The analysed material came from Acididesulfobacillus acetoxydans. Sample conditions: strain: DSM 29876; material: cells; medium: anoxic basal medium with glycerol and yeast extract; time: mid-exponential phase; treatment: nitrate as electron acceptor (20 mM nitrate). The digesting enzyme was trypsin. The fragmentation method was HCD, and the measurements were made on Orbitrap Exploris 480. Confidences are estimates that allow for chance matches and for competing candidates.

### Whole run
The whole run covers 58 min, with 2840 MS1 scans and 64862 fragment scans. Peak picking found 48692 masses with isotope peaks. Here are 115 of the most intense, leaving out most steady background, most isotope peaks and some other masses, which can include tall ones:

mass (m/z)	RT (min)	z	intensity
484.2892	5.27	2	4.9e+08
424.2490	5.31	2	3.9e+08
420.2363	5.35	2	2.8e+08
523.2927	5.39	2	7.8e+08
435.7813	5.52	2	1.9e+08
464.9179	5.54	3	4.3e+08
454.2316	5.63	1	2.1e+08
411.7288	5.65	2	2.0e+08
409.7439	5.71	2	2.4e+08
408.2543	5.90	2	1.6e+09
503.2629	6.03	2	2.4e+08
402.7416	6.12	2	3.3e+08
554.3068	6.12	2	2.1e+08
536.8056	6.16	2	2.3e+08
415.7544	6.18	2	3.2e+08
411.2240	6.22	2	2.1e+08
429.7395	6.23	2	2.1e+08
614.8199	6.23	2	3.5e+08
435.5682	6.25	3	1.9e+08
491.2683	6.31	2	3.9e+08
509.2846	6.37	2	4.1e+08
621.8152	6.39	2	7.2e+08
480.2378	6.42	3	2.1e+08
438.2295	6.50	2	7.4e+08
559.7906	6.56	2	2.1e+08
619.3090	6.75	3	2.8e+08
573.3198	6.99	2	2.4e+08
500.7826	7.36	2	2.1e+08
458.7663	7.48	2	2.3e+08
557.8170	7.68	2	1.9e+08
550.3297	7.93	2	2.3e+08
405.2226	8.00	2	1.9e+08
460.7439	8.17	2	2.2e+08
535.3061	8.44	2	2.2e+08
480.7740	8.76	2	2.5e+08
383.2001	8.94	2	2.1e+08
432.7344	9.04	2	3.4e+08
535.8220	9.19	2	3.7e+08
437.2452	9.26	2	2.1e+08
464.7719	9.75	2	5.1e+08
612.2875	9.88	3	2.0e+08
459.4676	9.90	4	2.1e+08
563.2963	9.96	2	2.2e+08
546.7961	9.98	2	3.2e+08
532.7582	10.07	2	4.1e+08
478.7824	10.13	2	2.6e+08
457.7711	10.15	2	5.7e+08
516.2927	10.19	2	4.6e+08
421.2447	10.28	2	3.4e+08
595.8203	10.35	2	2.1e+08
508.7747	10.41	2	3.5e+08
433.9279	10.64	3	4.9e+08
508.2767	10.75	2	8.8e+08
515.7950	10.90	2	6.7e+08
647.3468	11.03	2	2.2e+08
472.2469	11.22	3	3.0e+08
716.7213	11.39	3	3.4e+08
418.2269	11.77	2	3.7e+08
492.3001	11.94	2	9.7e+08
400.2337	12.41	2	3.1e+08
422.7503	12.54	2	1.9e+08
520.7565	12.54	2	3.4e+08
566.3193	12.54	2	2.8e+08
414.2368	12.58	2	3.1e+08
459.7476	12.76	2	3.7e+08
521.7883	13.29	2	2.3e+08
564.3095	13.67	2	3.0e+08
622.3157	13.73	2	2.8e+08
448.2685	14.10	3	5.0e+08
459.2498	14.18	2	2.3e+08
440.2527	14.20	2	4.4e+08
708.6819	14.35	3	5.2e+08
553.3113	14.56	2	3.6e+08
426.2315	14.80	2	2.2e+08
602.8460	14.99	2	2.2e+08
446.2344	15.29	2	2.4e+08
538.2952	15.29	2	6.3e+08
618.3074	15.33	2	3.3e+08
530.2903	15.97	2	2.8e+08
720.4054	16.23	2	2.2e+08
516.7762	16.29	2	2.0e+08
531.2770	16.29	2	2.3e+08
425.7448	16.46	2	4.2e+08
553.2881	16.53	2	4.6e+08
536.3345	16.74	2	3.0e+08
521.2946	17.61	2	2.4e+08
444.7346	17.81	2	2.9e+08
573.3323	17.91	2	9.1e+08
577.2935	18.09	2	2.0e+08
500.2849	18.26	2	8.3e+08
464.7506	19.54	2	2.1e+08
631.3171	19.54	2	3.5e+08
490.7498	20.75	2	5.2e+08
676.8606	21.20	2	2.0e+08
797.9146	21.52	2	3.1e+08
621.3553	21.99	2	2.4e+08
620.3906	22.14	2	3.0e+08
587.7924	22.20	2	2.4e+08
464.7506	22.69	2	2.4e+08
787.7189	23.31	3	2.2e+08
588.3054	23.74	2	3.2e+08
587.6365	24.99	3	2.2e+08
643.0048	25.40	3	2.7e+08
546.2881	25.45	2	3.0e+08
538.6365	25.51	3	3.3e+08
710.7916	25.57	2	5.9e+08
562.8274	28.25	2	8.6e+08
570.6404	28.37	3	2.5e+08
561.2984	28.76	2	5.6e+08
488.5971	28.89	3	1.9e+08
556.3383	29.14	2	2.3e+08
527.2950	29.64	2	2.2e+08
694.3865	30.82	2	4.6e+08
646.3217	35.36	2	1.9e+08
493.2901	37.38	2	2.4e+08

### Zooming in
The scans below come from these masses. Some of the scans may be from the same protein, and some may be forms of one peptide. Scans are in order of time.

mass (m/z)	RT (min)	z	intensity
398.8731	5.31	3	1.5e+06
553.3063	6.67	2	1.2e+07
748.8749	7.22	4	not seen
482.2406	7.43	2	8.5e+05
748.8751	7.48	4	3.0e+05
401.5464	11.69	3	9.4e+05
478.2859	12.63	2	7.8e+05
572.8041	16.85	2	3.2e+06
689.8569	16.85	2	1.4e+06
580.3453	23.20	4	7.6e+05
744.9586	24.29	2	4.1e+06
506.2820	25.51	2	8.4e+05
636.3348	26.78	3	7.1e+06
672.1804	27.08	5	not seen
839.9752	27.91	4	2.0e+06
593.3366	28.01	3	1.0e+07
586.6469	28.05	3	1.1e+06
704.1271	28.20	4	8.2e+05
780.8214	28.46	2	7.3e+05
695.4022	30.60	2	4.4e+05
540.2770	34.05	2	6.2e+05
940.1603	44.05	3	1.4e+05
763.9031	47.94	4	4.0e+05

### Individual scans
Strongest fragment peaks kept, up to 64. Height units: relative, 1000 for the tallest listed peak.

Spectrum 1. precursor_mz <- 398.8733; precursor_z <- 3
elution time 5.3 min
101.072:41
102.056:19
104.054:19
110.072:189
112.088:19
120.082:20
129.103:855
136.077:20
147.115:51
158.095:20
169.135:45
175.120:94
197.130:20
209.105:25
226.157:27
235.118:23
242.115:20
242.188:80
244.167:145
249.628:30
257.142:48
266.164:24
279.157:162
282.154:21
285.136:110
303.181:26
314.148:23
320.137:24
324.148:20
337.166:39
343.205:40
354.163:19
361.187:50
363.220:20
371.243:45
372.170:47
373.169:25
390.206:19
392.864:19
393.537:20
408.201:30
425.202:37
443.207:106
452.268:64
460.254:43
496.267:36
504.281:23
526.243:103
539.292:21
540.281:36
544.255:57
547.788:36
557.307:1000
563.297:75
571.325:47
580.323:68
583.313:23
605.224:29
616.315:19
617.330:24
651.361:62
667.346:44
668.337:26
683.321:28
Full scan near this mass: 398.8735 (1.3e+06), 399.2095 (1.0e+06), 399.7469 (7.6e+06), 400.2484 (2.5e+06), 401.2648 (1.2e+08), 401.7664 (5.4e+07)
Putative peptide: HFSATAQAHPK
Estimated confidence: confident
From: Bacterioferritin (Cytochrome b1) (DEACI_0842, A0A8S0X3L3)
Assigned peaks: 101.072 -> imm. Q; 110.072 -> imm. H; 120.082 -> imm. F; 129.103 -> y1-H2O; 147.115 -> y1; 226.157 -> y2-H2O; 244.167 -> y2; 257.142 -> a2; 282.154 -> y5-NH3++; 285.136 -> b2; 337.166 -> internal QAH; 354.163 -> b3-H2O; 372.170 -> b3; 408.201 -> internal AQAH; 443.207 -> b4; 452.268 -> y4; 526.243 -> b5-H2O; 544.255 -> b5; 563.297 -> y5-NH3; 580.323 -> y5; 651.361 -> y6

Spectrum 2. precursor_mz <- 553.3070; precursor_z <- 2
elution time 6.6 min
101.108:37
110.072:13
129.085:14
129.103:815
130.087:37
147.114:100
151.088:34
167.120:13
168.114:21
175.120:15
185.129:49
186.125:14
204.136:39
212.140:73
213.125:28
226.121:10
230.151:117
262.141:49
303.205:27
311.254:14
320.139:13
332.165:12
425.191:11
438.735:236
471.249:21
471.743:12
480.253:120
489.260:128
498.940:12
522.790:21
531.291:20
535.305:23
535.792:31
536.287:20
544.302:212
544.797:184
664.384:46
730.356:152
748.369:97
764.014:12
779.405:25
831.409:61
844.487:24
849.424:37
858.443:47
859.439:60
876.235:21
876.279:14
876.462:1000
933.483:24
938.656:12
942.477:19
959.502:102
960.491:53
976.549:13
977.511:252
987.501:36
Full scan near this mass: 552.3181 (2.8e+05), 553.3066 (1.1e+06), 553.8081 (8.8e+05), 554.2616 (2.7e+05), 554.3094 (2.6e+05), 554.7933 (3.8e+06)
Putative peptide: KTPDRVFDK
Estimated confidence: confident
From: Translation initiation factor IF-2 (infB, A0A8S0W4N6)
Assigned peaks: 101.108 -> a1; 129.103 -> y1-H2O; 130.087 -> y1-NH3; 147.114 -> y1; 212.140 -> b2-H2O; 213.125 -> b2-NH3; 230.151 -> b2; 262.141 -> y2; 438.735 -> y7++; 471.249 -> b8-H2O++; 471.743 -> b8-NH3++; 480.253 -> b8++; 489.260 -> y8++; 544.302 -> precursor-H2O++; 544.797 -> precursor-NH3++; 664.384 -> y5; 730.356 -> internal PDRVFD; 779.405 -> y6; 858.443 -> y7-H2O; 859.439 -> y7-NH3; 876.462 -> y7; 942.477 -> b8-NH3; 959.502 -> b8; 960.491 -> y8-NH3; 977.511 -> y8

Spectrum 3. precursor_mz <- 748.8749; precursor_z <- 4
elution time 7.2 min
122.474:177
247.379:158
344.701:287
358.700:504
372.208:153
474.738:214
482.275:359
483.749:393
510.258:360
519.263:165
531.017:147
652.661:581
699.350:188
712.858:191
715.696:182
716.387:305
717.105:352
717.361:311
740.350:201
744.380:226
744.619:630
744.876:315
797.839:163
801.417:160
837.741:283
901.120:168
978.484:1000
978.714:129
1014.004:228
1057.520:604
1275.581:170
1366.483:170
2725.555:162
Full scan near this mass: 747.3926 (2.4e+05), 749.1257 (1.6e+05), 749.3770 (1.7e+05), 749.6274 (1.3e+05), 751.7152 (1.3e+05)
Putative peptide: VRPEPHYSAPQENKQSSRPGRDAEEK
Estimated confidence: probable
From: Translation initiation factor IF-2 (infB, A0A8S0W4N6)
Assigned peaks: 358.700 -> b6++; 474.738 -> b8-H2O++; 482.275 -> b4; 483.749 -> b8++; 510.258 -> b9-H2O++; 519.263 -> b9++; 652.661 -> y17+++; 699.350 -> b6-NH3; 716.387 -> b6; 744.380 -> y13++; 744.619 -> precursor-NH3++++; 744.876 -> precursor-NH3++++ 13C; 801.417 -> y14++; 837.741 -> y22+++; 978.484 -> y17++; 1014.004 -> y18++; 1057.520 -> y19++

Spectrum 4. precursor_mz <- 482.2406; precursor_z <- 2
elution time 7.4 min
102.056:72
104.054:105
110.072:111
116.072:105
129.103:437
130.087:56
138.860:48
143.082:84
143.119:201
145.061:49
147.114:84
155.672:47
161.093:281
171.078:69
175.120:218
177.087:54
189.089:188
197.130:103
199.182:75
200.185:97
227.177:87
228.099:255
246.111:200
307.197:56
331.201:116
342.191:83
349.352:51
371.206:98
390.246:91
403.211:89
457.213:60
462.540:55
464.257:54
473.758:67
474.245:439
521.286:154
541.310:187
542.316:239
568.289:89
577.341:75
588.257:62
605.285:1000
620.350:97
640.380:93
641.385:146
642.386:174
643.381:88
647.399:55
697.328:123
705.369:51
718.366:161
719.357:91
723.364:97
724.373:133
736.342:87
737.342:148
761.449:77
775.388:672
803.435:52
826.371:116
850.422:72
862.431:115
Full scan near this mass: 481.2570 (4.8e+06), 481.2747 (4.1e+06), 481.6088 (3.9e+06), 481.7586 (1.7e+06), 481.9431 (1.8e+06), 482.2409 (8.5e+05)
Putative peptide: TSGIMANNR
Estimated confidence: confident
From: FmdE, Molybdenum formylmethanofuran dehydrogenase operon (DEACI_0589, A0A8S0VVQ2)
Assigned peaks: 104.054 -> imm. M; 145.061 -> internal SG; 161.093 -> a2; 171.078 -> b2-H2O; 175.120 -> y1; 189.089 -> b2; 228.099 -> b3-H2O; 246.111 -> b3; 403.211 -> y3; 457.213 -> y4-NH3; 474.245 -> y4; 588.257 -> y5-NH3; 605.285 -> y5; 718.366 -> y6; 775.388 -> y7; 862.431 -> y8
Further peaks fit a co-eluting peptide: NRAPEEEVMSKR, charge 3, m/z 482.58; its peaks: 342.191 -> b3; 390.246 -> y3; 521.286 -> y4; 568.289 -> b5; 697.328 -> b6; 826.371 -> b7

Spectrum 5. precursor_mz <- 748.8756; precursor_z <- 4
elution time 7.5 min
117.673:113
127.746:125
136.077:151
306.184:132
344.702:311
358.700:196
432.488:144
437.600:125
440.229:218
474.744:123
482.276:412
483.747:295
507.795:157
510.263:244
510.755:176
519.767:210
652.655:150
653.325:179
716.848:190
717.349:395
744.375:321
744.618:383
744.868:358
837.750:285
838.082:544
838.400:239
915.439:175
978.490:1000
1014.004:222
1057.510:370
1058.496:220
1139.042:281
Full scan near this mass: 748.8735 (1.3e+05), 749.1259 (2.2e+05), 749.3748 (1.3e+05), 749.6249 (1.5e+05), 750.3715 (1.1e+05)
The same precursor as scan 3 and at about the same time. Recurring here: that scan's b6++, b8++, y13++, y17++, y17+++, y18++, y19++ and y22+++.
Putative peptide: VRPEPHYSAPQENKQSSRPGRDAEEK
Estimated confidence: possible
From: Translation initiation factor IF-2 (infB, A0A8S0W4N6), if the peptide is right
Assigned peaks: 136.077 -> imm. Y; 358.700 -> b6++; 440.229 -> b7++; 474.744 -> b8-H2O++; 482.276 -> b4; 483.747 -> b8++; 510.263 -> b9-H2O++; 510.755 -> b9-NH3++; 652.655 -> y17+++; 744.375 -> y13++; 744.618 -> precursor-NH3++++; 744.868 -> precursor-NH3++++ 13C; 837.750 -> y22+++; 838.082 -> y22+++ 13C; 978.490 -> y17++; 1014.004 -> y18++; 1057.510 -> y19++; 1139.042 -> y20++

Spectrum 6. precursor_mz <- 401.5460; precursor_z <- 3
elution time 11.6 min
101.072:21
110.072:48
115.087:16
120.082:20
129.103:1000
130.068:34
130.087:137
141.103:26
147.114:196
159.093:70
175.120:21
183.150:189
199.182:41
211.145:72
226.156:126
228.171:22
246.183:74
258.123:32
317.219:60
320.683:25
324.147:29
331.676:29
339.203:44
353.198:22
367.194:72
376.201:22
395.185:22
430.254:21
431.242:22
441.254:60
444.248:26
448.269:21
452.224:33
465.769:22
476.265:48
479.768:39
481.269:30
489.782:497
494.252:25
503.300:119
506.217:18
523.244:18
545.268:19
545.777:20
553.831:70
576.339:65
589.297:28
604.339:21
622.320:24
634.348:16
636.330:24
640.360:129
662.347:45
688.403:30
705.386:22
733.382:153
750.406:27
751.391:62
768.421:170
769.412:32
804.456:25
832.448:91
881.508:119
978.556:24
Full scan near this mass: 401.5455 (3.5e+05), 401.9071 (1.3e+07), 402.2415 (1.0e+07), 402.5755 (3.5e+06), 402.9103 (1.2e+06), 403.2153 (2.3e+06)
Putative peptide: IWADKEDVAR
Estimated confidence: probable
From: histidine kinase (DEACI_0612, A0A8S0Y2F1)
Assigned peaks: 159.093 -> imm. W; 175.120 -> y1; 353.198 -> b3-H2O; 452.224 -> y8++; 545.268 -> y9++; 589.297 -> y5

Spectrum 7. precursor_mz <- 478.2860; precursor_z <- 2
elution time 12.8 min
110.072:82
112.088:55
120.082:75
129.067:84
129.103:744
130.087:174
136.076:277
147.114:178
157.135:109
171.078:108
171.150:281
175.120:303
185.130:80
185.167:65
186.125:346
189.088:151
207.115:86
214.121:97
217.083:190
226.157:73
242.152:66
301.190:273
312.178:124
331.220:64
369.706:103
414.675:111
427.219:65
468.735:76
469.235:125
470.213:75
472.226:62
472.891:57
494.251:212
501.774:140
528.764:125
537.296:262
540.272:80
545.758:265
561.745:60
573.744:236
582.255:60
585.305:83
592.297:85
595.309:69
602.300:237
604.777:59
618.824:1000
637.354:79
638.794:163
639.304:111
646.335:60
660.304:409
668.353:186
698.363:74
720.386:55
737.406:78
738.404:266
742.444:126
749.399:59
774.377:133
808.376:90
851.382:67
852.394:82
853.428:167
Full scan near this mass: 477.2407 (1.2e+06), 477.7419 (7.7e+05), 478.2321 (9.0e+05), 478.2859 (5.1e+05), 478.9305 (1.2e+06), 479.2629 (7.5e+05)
Putative peptide: NVLQTVPGK
Estimated confidence: probable
From: FmdE, Molybdenum formylmethanofuran dehydrogenase operon (DEACI_0589, A0A8S0VVQ2)
Assigned peaks: 129.103 -> y1-H2O; 130.087 -> y1-NH3; 147.114 -> y1; 186.125 -> a2; 214.121 -> b2; 242.152 -> y5-H2O++; 301.190 -> y3; 742.444 -> y7

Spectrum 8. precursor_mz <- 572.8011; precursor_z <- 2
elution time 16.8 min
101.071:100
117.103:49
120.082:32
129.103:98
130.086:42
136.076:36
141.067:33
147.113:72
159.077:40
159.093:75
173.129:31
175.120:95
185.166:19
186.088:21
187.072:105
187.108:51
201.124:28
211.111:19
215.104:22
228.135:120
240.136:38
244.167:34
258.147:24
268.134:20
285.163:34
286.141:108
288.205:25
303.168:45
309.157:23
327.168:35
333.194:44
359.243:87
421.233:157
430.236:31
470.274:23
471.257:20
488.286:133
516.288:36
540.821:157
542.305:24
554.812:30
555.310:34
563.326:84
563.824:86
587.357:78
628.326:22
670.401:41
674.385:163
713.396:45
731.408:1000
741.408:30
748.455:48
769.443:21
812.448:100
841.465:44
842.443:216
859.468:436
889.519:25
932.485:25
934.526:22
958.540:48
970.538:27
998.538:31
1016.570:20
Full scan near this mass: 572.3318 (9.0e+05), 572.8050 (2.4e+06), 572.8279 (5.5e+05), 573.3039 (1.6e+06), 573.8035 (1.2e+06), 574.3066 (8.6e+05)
Putative peptide: ADVQGSVEALR
Estimated confidence: probable
From: Translation initiation factor IF-2 (infB, A0A8S0W4N6)
Assigned peaks: 101.071 -> imm. Q; 159.077 -> a2; 175.120 -> y1; 186.088 -> internal QG; 187.072 -> b2; 187.108 -> internal SV; 215.104 -> internal DV; 228.135 -> internal VQ; 258.147 -> a3; 268.134 -> b3-H2O; 286.141 -> b3; 288.205 -> y2; 359.243 -> y3; 421.233 -> y8-H2O++; 430.236 -> y8++; 470.274 -> y4-H2O; 471.257 -> y4-NH3; 488.286 -> y4; 587.357 -> y5; 674.385 -> y6; 713.396 -> y7-H2O; 731.408 -> y7; 841.465 -> y8-H2O; 842.443 -> y8-NH3; 859.468 -> y8; 958.540 -> y9

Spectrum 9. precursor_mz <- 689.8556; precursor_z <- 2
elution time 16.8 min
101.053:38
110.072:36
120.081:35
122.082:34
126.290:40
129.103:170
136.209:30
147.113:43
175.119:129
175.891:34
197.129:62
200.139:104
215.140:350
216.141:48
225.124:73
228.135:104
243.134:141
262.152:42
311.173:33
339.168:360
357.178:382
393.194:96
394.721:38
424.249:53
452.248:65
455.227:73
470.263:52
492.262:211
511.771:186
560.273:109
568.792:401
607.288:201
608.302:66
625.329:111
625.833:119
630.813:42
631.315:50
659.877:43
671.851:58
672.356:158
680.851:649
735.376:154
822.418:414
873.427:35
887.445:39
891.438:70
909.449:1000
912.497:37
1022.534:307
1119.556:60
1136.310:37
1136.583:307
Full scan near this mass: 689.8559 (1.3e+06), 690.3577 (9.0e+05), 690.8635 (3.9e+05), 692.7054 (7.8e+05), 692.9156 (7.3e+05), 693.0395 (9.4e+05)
Putative peptide: ELNLSSKDVMSR
Estimated confidence: confident
From: Translation initiation factor IF-2 (infB, A0A8S0W4N6)
Assigned peaks: 175.119 -> y1; 200.139 -> internal LN-CO; 215.140 -> a2; 216.141 -> a2 13C; 225.124 -> b2-H2O; 228.135 -> internal LN; 243.134 -> b2; 262.152 -> y2; 339.168 -> b3-H2O; 357.178 -> b3; 393.194 -> y3; 452.248 -> b4-H2O; 455.227 -> y8++; 470.263 -> b4; 492.262 -> y4; 511.771 -> y9++; 560.273 -> y10-NH3++; 568.792 -> y10++; 607.288 -> y5; 625.329 -> y11++; 625.833 -> y11++ 13C; 680.851 -> precursor-H2O++; 735.376 -> y6; 822.418 -> y7; 887.445 -> b8; 891.438 -> y8-H2O; 909.449 -> y8; 1022.534 -> y9; 1119.556 -> y10-NH3; 1136.583 -> y10

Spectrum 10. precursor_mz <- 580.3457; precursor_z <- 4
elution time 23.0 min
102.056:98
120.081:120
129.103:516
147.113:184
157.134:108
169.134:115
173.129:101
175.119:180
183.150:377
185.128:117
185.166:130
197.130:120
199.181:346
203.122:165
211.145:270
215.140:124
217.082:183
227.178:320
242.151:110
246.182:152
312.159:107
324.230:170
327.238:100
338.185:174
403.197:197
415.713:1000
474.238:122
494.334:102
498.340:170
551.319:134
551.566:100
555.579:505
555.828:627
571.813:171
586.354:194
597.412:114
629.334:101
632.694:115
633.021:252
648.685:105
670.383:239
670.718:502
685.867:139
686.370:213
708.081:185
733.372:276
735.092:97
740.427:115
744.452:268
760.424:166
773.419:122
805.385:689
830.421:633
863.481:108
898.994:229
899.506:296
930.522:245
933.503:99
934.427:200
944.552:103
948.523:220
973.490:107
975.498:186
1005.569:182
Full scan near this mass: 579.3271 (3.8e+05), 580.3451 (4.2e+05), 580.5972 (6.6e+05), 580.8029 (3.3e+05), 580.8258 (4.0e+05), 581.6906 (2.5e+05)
Putative peptide: VPIIVAINKIDKENANPDKVK
Estimated confidence: confident
From: Translation initiation factor IF-2 (infB, A0A8S0W4N6)
Assigned peaks: 102.056 -> imm. E; 129.103 -> y1-H2O; 147.113 -> y1; 169.134 -> a2; 197.130 -> b2; 246.182 -> y2; 555.579 -> y20++++; 555.828 -> y20++++ 13C; 571.813 -> y10++; 586.354 -> y5; 629.334 -> y11++; 632.694 -> y17+++; 670.383 -> y18+++; 670.718 -> y18+++ 13C; 685.867 -> y12++; 686.370 -> y12++ 13C; 708.081 -> y19+++; 740.427 -> y20+++; 863.481 -> y15++; 898.994 -> y16++; 948.523 -> y17++

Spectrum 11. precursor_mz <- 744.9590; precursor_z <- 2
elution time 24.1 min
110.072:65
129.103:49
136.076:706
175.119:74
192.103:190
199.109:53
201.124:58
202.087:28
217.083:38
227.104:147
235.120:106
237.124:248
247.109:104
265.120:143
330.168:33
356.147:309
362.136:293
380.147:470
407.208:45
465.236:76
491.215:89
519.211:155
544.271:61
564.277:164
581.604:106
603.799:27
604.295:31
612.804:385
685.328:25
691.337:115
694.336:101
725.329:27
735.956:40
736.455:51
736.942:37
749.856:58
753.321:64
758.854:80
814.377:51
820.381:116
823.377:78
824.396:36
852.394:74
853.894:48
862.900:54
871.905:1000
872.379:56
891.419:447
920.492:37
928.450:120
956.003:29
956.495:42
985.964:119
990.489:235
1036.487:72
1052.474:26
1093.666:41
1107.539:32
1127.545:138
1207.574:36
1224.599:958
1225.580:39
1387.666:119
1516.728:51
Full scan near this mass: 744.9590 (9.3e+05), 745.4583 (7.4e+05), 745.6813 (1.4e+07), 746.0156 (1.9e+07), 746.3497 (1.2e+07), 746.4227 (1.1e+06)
Putative peptide: APARPNPIALTLVR
Estimated confidence: possible
From: FmdE, Molybdenum formylmethanofuran dehydrogenase operon (DEACI_0589, A0A8S0VVQ2), if the peptide is right
Assigned peaks: 175.119 -> y1; 735.956 -> precursor-H2O++; 736.455 -> precursor-NH3++; 1093.666 -> y10
Further peaks fit a co-eluting peptide: YTDLPEEYPHVAEFHTMR, charge 3, m/z 745.68; its peaks: 265.120 -> b2; 380.147 -> b3; 407.208 -> y3; 691.337 -> y5; 820.381 -> y6; 891.419 -> y7; 990.489 -> y8; 1127.545 -> y9; 1224.599 -> y10; 1387.666 -> y11

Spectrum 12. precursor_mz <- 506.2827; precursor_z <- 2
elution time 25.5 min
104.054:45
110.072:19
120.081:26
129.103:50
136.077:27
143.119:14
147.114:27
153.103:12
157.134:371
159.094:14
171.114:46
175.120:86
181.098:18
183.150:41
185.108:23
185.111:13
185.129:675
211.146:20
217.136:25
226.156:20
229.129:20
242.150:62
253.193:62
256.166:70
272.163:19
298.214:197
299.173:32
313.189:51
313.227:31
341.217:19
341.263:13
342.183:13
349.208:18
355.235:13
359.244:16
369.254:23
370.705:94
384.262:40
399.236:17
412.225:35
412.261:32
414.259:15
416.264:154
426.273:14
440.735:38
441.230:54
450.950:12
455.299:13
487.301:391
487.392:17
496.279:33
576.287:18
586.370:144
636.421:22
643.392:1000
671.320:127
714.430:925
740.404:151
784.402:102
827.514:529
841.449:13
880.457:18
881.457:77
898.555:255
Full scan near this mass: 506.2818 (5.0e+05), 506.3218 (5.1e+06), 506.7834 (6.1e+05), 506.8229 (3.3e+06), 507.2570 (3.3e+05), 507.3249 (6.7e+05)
Putative peptide: LGTPFFTTK
Estimated confidence: probable
From: histidine kinase (DEACI_0612, A0A8S0Y2F1)
Assigned peaks: 120.081 -> imm. F; 129.103 -> y1-H2O; 143.119 -> a2; 147.114 -> y1; 153.103 -> b2-H2O; 171.114 -> b2; 272.163 -> b3; 349.208 -> y3; 370.705 -> y6++; 412.225 -> y7-H2O++; 440.735 -> y8-H2O++; 441.230 -> y8-NH3++; 496.279 -> y4; 740.404 -> y6; 841.449 -> y7; 880.457 -> y8-H2O
Further peaks fit a co-eluting peptide: IALAGVAGLAR, charge 2, m/z 506.32; its peaks: 175.120 -> y1; 185.129 -> b2; 298.214 -> b3; 359.244 -> y3; 369.254 -> b4; 416.264 -> y4; 426.273 -> b5; 487.301 -> y5; 586.370 -> y6; 643.392 -> y7; 714.430 -> y8; 827.514 -> y9; 898.555 -> y10

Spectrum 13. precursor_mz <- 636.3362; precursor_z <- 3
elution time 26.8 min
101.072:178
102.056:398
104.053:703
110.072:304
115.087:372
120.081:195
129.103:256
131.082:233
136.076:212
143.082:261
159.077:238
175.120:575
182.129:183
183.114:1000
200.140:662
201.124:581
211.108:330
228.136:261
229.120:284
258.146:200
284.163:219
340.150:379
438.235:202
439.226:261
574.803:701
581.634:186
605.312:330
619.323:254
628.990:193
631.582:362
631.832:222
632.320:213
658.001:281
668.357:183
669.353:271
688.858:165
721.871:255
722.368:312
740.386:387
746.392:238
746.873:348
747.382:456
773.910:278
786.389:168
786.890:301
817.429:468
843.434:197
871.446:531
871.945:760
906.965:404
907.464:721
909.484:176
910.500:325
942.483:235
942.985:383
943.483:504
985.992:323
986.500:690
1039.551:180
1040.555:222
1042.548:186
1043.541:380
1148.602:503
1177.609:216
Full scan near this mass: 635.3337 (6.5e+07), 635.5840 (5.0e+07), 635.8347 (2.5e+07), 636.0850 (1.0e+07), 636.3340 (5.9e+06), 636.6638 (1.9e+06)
Putative peptide: AAMSGLLDPDFKETVQGK
Estimated confidence: probable
From: Translation initiation factor IF-2 (infB, A0A8S0W4N6)
Assigned peaks: 101.072 -> imm. Q; 102.056 -> imm. E; 104.053 -> imm. M; 115.087 -> a2; 120.081 -> imm. F; 129.103 -> y1-H2O; 143.082 -> b2; 258.146 -> y5-NH3++; 574.803 -> y10++; 632.320 -> y11++; 688.858 -> y12++; 773.910 -> y14++; 817.429 -> y15++; 1148.602 -> y10

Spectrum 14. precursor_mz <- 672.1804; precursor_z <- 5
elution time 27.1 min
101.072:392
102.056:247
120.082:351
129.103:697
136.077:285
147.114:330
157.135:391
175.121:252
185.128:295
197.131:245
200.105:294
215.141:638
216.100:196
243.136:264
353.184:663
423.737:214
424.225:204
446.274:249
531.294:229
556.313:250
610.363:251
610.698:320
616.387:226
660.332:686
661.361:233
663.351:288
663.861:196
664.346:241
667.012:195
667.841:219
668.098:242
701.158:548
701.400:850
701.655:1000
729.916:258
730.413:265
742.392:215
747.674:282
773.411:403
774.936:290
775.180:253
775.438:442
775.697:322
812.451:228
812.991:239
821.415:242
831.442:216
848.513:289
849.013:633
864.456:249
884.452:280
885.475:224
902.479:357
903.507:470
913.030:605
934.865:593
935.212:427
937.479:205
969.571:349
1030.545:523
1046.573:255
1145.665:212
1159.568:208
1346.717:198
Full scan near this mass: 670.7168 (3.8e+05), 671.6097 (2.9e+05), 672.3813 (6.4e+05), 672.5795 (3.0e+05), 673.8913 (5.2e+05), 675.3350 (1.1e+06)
Putative peptide: ELQANPNRPAAGTVIEAELDKGKGPVATVLVAK
Estimated confidence: possible
From: Translation initiation factor IF-2 (infB, A0A8S0W4N6), if the peptide is right
Assigned peaks: 101.072 -> imm. Q; 102.056 -> a1; 129.103 -> y1-H2O; 147.114 -> y1; 215.141 -> a2; 243.136 -> b2; 353.184 -> b3-H2O; 424.225 -> b4-H2O; 812.991 -> y16++; 831.442 -> b16++; 848.513 -> y17++; 913.030 -> y18++; 969.571 -> y19++

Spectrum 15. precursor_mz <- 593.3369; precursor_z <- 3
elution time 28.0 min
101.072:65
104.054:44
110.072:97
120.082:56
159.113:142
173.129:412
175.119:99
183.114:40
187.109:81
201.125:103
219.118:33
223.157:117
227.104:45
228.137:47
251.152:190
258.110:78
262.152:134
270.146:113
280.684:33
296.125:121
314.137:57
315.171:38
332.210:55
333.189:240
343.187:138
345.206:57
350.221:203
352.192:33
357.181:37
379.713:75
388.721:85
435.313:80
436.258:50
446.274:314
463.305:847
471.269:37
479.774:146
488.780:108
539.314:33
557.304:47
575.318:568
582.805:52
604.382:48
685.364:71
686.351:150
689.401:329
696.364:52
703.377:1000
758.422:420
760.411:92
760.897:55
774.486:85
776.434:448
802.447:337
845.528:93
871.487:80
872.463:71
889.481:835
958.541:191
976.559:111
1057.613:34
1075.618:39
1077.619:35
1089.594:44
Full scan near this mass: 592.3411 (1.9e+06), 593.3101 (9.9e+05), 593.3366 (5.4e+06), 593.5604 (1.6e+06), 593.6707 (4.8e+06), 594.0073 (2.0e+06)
Putative peptide: HIVIPESISVQELASR
Estimated confidence: confident
From: Translation initiation factor IF-2 (infB, A0A8S0W4N6)
Assigned peaks: 101.072 -> imm. Q; 110.072 -> imm. H; 159.113 -> internal SV-CO; 175.119 -> y1; 187.109 -> internal SV; 223.157 -> a2; 227.104 -> internal PE; 228.137 -> internal VQ; 251.152 -> b2; 258.110 -> internal QE; 262.152 -> y2; 280.684 -> b5++; 296.125 -> internal PES-H2O; 314.137 -> internal PES; 332.210 -> b3-H2O; 333.189 -> y3; 343.187 -> y6-H2O++; 345.206 -> b6++; 350.221 -> b3; 352.192 -> y6++; 357.181 -> internal VQE; 379.713 -> b7-H2O++; 388.721 -> b7++; 435.313 -> a4; 436.258 -> b8-H2O++; 446.274 -> y4; 463.305 -> b4; 479.774 -> b9-H2O++; 488.780 -> b9++; 557.304 -> y5-H2O; 575.318 -> y5; 685.364 -> y6-H2O; 686.351 -> y6-NH3; 689.401 -> b6; 703.377 -> y6; 758.422 -> b7-H2O; 776.434 -> b7; 802.447 -> y7; 889.481 -> y8; 958.541 -> b9-H2O; 976.559 -> b9; 1057.613 -> b10-H2O; 1075.618 -> b10; 1089.594 -> y10
Further peaks fit a co-eluting peptide: SLGSANPHNMVNATMAGLTSLKR, charge 4, m/z 593.31; its peaks: 201.125 -> b2; 604.382 -> y5; 774.486 -> y7; 845.528 -> y8; 1077.619 -> y10

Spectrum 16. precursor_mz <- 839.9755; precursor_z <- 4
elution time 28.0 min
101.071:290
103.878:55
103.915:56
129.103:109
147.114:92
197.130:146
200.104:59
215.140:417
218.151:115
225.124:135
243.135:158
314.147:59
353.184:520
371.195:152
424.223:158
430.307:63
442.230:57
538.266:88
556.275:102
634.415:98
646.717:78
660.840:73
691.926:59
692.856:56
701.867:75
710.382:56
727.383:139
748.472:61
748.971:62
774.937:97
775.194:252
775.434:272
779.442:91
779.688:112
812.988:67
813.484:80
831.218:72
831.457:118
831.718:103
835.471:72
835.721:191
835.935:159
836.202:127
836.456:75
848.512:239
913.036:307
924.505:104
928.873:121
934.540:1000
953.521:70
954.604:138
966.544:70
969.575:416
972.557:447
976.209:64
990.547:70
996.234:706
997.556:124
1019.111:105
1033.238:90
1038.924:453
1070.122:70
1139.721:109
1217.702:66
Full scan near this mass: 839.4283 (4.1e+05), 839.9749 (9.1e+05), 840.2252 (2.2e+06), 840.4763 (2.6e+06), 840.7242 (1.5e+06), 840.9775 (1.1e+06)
Putative peptide: ELQANPNRPAAGTVIEAELDKGKGPVATVLVAK
Estimated confidence: confident
From: Translation initiation factor IF-2 (infB, A0A8S0W4N6)
Assigned peaks: 101.071 -> imm. Q; 129.103 -> y1-H2O; 147.114 -> y1; 197.130 -> internal PV; 200.104 -> internal QA; 215.140 -> a2; 218.151 -> y2; 225.124 -> b2-H2O; 243.135 -> b2; 314.147 -> internal QAN; 353.184 -> b3-H2O; 371.195 -> b3; 424.223 -> b4-H2O; 430.307 -> y4; 442.230 -> b4; 538.266 -> b5-H2O; 556.275 -> b5; 634.415 -> y13++; 646.717 -> y19+++; 660.840 -> b13++; 691.926 -> y14++; 701.867 -> b14-NH3++; 710.382 -> b14++; 748.472 -> y15++; 748.971 -> y15++ 13C; 779.442 -> y31++++; 779.688 -> y31++++ 13C; 812.988 -> y16++; 813.484 -> y16++ 13C; 835.471 -> precursor-H2O++++; 835.721 -> precursor-NH3++++; 848.512 -> y17++; 913.036 -> y18++; 934.540 -> y28+++; 954.604 -> y10; 969.575 -> y19++; 972.557 -> y29+++; 996.234 -> y30+++; 1019.111 -> y20++; 1038.924 -> y31+++; 1139.721 -> y12; 1217.702 -> y25++

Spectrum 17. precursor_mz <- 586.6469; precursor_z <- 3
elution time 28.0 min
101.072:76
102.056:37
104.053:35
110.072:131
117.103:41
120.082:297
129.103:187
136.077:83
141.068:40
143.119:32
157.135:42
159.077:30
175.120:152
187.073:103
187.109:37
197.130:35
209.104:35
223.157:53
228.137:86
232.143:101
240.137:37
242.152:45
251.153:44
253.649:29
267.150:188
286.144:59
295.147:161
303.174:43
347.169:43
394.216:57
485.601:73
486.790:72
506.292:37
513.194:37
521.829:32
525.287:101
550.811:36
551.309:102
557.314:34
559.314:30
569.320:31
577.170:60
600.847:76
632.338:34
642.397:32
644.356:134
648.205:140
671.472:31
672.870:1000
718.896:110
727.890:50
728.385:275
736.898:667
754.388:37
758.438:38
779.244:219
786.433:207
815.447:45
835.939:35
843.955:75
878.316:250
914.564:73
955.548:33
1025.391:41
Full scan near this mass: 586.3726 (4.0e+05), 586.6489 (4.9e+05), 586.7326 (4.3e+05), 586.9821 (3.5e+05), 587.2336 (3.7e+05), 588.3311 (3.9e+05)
Against scan 8, this peptide measures about 613.33 Da heavier. Recurring here: scan 8's b2, b3 and y1. Moved by the same mass, divided by the ion's charge: scan 8's y8++ to 736.898 (y13++ here).
Putative peptide: ADVQGSVEALRQSLER
Estimated confidence: confident
From: Translation initiation factor IF-2 (infB, A0A8S0W4N6)
Assigned peaks: 101.072 -> imm. Q; 102.056 -> imm. E; 159.077 -> a2; 175.120 -> y1; 187.073 -> b2; 187.109 -> internal SV; 228.137 -> internal VQ; 286.144 -> b3; 486.790 -> y8++; 551.309 -> y9++; 600.847 -> y10++; 632.338 -> y5; 644.356 -> y11++; 672.870 -> y12++; 727.890 -> b14++; 728.385 -> y13-NH3++; 736.898 -> y13++; 786.433 -> y14++; 843.955 -> y15++; 955.548 -> y8-NH3

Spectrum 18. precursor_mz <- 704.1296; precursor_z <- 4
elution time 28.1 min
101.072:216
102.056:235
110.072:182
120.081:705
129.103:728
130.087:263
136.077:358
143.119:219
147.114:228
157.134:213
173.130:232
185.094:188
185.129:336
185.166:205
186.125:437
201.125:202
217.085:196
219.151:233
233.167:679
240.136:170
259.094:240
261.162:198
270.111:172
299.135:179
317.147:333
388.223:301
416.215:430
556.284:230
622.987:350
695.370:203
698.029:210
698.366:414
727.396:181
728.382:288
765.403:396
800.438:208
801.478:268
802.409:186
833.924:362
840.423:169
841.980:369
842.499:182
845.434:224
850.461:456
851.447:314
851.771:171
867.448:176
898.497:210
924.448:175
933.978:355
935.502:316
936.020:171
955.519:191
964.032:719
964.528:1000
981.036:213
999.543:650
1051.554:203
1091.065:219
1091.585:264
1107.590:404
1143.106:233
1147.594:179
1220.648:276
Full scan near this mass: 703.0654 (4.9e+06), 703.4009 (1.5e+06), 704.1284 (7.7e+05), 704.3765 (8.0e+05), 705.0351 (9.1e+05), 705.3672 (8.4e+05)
Putative peptide: TTNVIASEAGGITQHIGAYQVEIKGQK
Estimated confidence: probable
From: Translation initiation factor IF-2 (infB, A0A8S0W4N6)
Assigned peaks: 101.072 -> imm. Q; 102.056 -> imm. E; 110.072 -> imm. H; 129.103 -> y1-H2O; 130.087 -> y1-NH3; 136.077 -> imm. Y; 147.114 -> y1; 185.094 -> b2-H2O; 299.135 -> b3-H2O; 317.147 -> b3; 388.223 -> a4; 416.215 -> b4; 727.396 -> y13-NH3++; 801.478 -> y7; 850.461 -> y15++; 898.497 -> y16-NH3++; 933.978 -> b19-H2O++; 935.502 -> y17++; 955.519 -> y18-NH3++; 964.032 -> y18++; 964.528 -> y18++ 13C; 999.543 -> y19++; 1107.590 -> y21++; 1143.106 -> y22++; 1220.648 -> y11

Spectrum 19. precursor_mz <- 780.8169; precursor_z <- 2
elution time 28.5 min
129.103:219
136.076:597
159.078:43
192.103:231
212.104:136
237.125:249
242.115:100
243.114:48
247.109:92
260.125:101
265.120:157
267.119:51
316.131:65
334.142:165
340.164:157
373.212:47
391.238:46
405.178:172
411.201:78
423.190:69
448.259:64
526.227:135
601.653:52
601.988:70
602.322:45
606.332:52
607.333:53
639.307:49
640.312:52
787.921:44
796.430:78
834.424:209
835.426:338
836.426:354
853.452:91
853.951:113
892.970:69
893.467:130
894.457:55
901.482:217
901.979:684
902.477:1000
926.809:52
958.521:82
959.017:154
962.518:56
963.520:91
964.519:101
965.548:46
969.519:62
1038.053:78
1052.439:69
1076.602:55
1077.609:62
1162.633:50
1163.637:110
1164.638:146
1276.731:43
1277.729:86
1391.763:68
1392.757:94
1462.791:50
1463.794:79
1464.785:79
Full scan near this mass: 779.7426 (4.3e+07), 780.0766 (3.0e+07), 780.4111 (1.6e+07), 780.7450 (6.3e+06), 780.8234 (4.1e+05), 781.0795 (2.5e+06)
Putative peptide: MYDVSDYADYYR
Estimated confidence: possible
From: Uncharacterized protein (DEACI_0523, A0A8S0WWI2), if the peptide is right
Assigned peaks: 136.076 -> imm. Y; 267.119 -> a2; 1052.439 -> y8
Further peaks fit a co-eluting peptide: YTSALPNQADLSLKPMGTGPFK, charge 3, m/z 779.41; its peaks: 265.120 -> b2; 423.190 -> b4; 834.424 -> y8; 962.518 -> y9; 1162.633 -> y11

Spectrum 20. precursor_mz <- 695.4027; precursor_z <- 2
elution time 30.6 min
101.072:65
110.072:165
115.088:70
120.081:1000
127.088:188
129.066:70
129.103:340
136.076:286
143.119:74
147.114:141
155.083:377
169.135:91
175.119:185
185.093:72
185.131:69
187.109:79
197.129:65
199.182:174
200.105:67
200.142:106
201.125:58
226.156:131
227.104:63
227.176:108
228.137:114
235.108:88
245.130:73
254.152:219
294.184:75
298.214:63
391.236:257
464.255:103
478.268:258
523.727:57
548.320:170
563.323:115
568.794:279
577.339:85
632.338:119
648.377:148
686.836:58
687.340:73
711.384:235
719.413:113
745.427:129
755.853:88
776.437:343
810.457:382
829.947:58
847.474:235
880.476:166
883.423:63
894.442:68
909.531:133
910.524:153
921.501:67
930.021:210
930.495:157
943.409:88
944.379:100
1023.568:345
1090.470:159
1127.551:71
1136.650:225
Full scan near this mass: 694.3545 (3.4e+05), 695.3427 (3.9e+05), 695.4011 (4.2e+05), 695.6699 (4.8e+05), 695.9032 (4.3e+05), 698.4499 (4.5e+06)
Putative peptide: GPVLNVVYPIYR
Estimated confidence: confident
From: histidine kinase (DEACI_0612, A0A8S0Y2F1)
Assigned peaks: 127.088 -> a2; 136.076 -> imm. Y; 155.083 -> b2; 175.119 -> y1; 226.156 -> a3; 254.152 -> b3; 464.255 -> b5-NH3; 548.320 -> y4; 563.323 -> b6-NH3; 711.384 -> y5; 810.457 -> y6; 909.531 -> y7; 1023.568 -> y8; 1136.650 -> y9
Further peaks fit a co-eluting peptide: GPSYHQASDFFAGAAVSPFK, charge 3, m/z 695.34; its peaks: 147.114 -> y1; 294.184 -> y2; 391.236 -> y3; 478.268 -> y4; 577.339 -> y5; 648.377 -> y6; 719.413 -> y7; 776.437 -> y8; 847.474 -> y9; 1090.470 -> b10

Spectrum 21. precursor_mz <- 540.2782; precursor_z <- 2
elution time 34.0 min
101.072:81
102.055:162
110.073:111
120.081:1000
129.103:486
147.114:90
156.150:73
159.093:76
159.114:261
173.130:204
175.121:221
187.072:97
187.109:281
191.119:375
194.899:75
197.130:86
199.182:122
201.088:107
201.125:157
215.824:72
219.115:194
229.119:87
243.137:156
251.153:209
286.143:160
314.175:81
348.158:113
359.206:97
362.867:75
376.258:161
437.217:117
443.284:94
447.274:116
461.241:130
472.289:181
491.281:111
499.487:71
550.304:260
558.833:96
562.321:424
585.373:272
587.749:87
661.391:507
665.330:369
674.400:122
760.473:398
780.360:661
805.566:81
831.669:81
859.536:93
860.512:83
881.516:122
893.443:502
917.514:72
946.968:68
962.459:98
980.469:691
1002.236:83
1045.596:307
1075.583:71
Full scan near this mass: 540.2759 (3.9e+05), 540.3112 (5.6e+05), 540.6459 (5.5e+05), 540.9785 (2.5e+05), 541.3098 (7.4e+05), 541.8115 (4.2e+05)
Putative peptide: VSLDDLFDR
Estimated confidence: confident
From: Translation initiation factor IF-2 (infB, A0A8S0W4N6)
Assigned peaks: 120.081 -> imm. F; 159.114 -> a2; 175.121 -> y1; 187.109 -> b2; 437.217 -> y3; 550.304 -> y4; 665.330 -> y5; 780.360 -> y6; 893.443 -> y7; 962.459 -> y8-H2O; 980.469 -> y8
Further peaks fit a co-eluting peptide: FAELLGEVVVADTKK, charge 3, m/z 540.31; its peaks: 147.114 -> y1; 219.115 -> b2; 348.158 -> b3; 376.258 -> y3; 461.241 -> b4; 562.321 -> y5; 661.391 -> y6; 859.536 -> y8; 1045.596 -> y10

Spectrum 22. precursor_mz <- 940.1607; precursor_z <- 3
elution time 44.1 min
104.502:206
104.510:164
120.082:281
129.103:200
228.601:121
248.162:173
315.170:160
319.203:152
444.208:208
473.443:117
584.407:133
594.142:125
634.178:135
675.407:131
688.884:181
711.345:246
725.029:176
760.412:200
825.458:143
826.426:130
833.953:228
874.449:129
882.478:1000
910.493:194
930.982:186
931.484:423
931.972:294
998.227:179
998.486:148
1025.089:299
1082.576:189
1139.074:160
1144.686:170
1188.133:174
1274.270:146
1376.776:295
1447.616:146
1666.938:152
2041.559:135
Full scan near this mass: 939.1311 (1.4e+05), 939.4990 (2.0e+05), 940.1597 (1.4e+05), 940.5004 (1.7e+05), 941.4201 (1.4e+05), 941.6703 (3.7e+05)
Putative peptide: NSLEVLDLDAVDGTPVLDIKPYFER
Estimated confidence: possible
From: FmdE, Molybdenum formylmethanofuran dehydrogenase operon (DEACI_0589, A0A8S0VVQ2), if the peptide is right
Assigned peaks: 120.082 -> imm. F; 315.170 -> b3; 444.208 -> b4; 688.884 -> y11++; 711.345 -> y5; 910.493 -> y16++; 1188.133 -> y21++; 1376.776 -> y11

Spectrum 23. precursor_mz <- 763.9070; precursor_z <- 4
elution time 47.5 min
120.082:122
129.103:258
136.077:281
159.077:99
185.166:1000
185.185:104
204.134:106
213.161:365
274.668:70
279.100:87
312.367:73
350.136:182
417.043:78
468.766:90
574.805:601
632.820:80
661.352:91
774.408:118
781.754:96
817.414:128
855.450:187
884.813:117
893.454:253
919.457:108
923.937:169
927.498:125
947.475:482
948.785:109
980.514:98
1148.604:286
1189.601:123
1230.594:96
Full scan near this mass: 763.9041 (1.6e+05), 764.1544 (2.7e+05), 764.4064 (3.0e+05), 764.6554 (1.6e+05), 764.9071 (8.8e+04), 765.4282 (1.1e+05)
Compared with scan 13, the neutral mass is about 1145.61 Da heavier. Recurring here: scan 13's y10, y10++ and y15++.
Putative peptide: VIYDAIEDVKAAMSGLLDPDFKETVQGK
Estimated confidence: probable
From: Translation initiation factor IF-2 (infB, A0A8S0W4N6)
Assigned peaks: 120.082 -> imm. F; 129.103 -> y1-H2O; 136.077 -> imm. Y; 185.166 -> a2; 204.134 -> y2; 213.161 -> b2; 279.100 -> internal YD; 350.136 -> internal YDA; 468.766 -> y8++; 574.805 -> y10++; 661.352 -> y6; 817.414 -> y15++; 919.457 -> b8; 947.475 -> y26+++; 1148.604 -> y10; 1189.601 -> y22++

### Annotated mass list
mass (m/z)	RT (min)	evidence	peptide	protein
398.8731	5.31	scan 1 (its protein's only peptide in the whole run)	HFSATAQAHPK	Bacterioferritin (Cytochrome b1) (A0A8S0X3L3) (rests on one peptide)
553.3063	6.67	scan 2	KTPDRVFDK	infB
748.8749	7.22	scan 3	VRPEPHYSAPQENKQSSRPGRDAEEK	infB
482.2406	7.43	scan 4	TSGIMANNR	FmdE, Molybdenum formylmethanofuran dehydrogenase operon (A0A8S0VVQ2)
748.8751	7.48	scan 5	VRPEPHYSAPQENKQSSRPGRDAEEK (uncertain)	infB, if the peptide is right
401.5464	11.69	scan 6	IWADKEDVAR	histidine kinase (A0A8S0Y2F1)
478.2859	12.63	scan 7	NVLQTVPGK	FmdE, Molybdenum formylmethanofuran dehydrogenase operon (A0A8S0VVQ2)
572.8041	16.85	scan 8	ADVQGSVEALR	infB
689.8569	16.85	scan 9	ELNLSSKDVMSR	infB
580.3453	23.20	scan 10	VPIIVAINKIDKENANPDKVK	infB
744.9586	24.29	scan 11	APARPNPIALTLVR (uncertain)	FmdE, Molybdenum formylmethanofuran dehydrogenase operon (A0A8S0VVQ2), if the peptide is right
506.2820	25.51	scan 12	LGTPFFTTK	histidine kinase (A0A8S0Y2F1)
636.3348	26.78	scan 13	AAMSGLLDPDFKETVQGK	infB
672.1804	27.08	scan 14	ELQANPNRPAAGTVIEAELDKGKGPVATVLVAK (uncertain)	infB, if the peptide is right
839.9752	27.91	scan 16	ELQANPNRPAAGTVIEAELDKGKGPVATVLVAK	infB
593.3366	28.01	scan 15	HIVIPESISVQELASR	infB
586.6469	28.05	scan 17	ADVQGSVEALRQSLER	infB
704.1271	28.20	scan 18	TTNVIASEAGGITQHIGAYQVEIKGQK	infB
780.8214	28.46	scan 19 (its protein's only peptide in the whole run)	MYDVSDYADYYR (uncertain)	Uncharacterized protein (A0A8S0WWI2), if the peptide is right (rests on one peptide)
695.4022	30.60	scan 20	GPVLNVVYPIYR	histidine kinase (A0A8S0Y2F1)
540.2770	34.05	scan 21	VSLDDLFDR	infB
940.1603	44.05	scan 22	NSLEVLDLDAVDGTPVLDIKPYFER (uncertain)	FmdE, Molybdenum formylmethanofuran dehydrogenase operon (A0A8S0VVQ2), if the peptide is right
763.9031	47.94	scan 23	VIYDAIEDVKAAMSGLLDPDFKETVQGK	infB

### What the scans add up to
- Scans 2, 3, 8, 9, 10, 13, 15, 16, 17, 18, 21 and 23: 12 peptides of Translation initiation factor IF-2 (infB, A0A8S0W4N6). These scans cover residues 12-23, 60-85, 431-439, 469-484, 572-598, 650-670, 715-747, 831-839, 854-869 and 929-956 of its 1048 residues. Scans 5 and 14 may belong here too.
- Scans 4 and 7: 2 peptides of FmdE, Molybdenum formylmethanofuran dehydrogenase operon (DEACI_0589, A0A8S0VVQ2). These scans cover residues 77-85 and 152-160 of its 287 residues. Scans 11 and 22 may belong here too.
- Scans 6, 12 and 20: 3 peptides of histidine kinase (DEACI_0612, A0A8S0Y2F1). These scans cover residues 166-177, 343-352 and 582-590 of its 630 residues.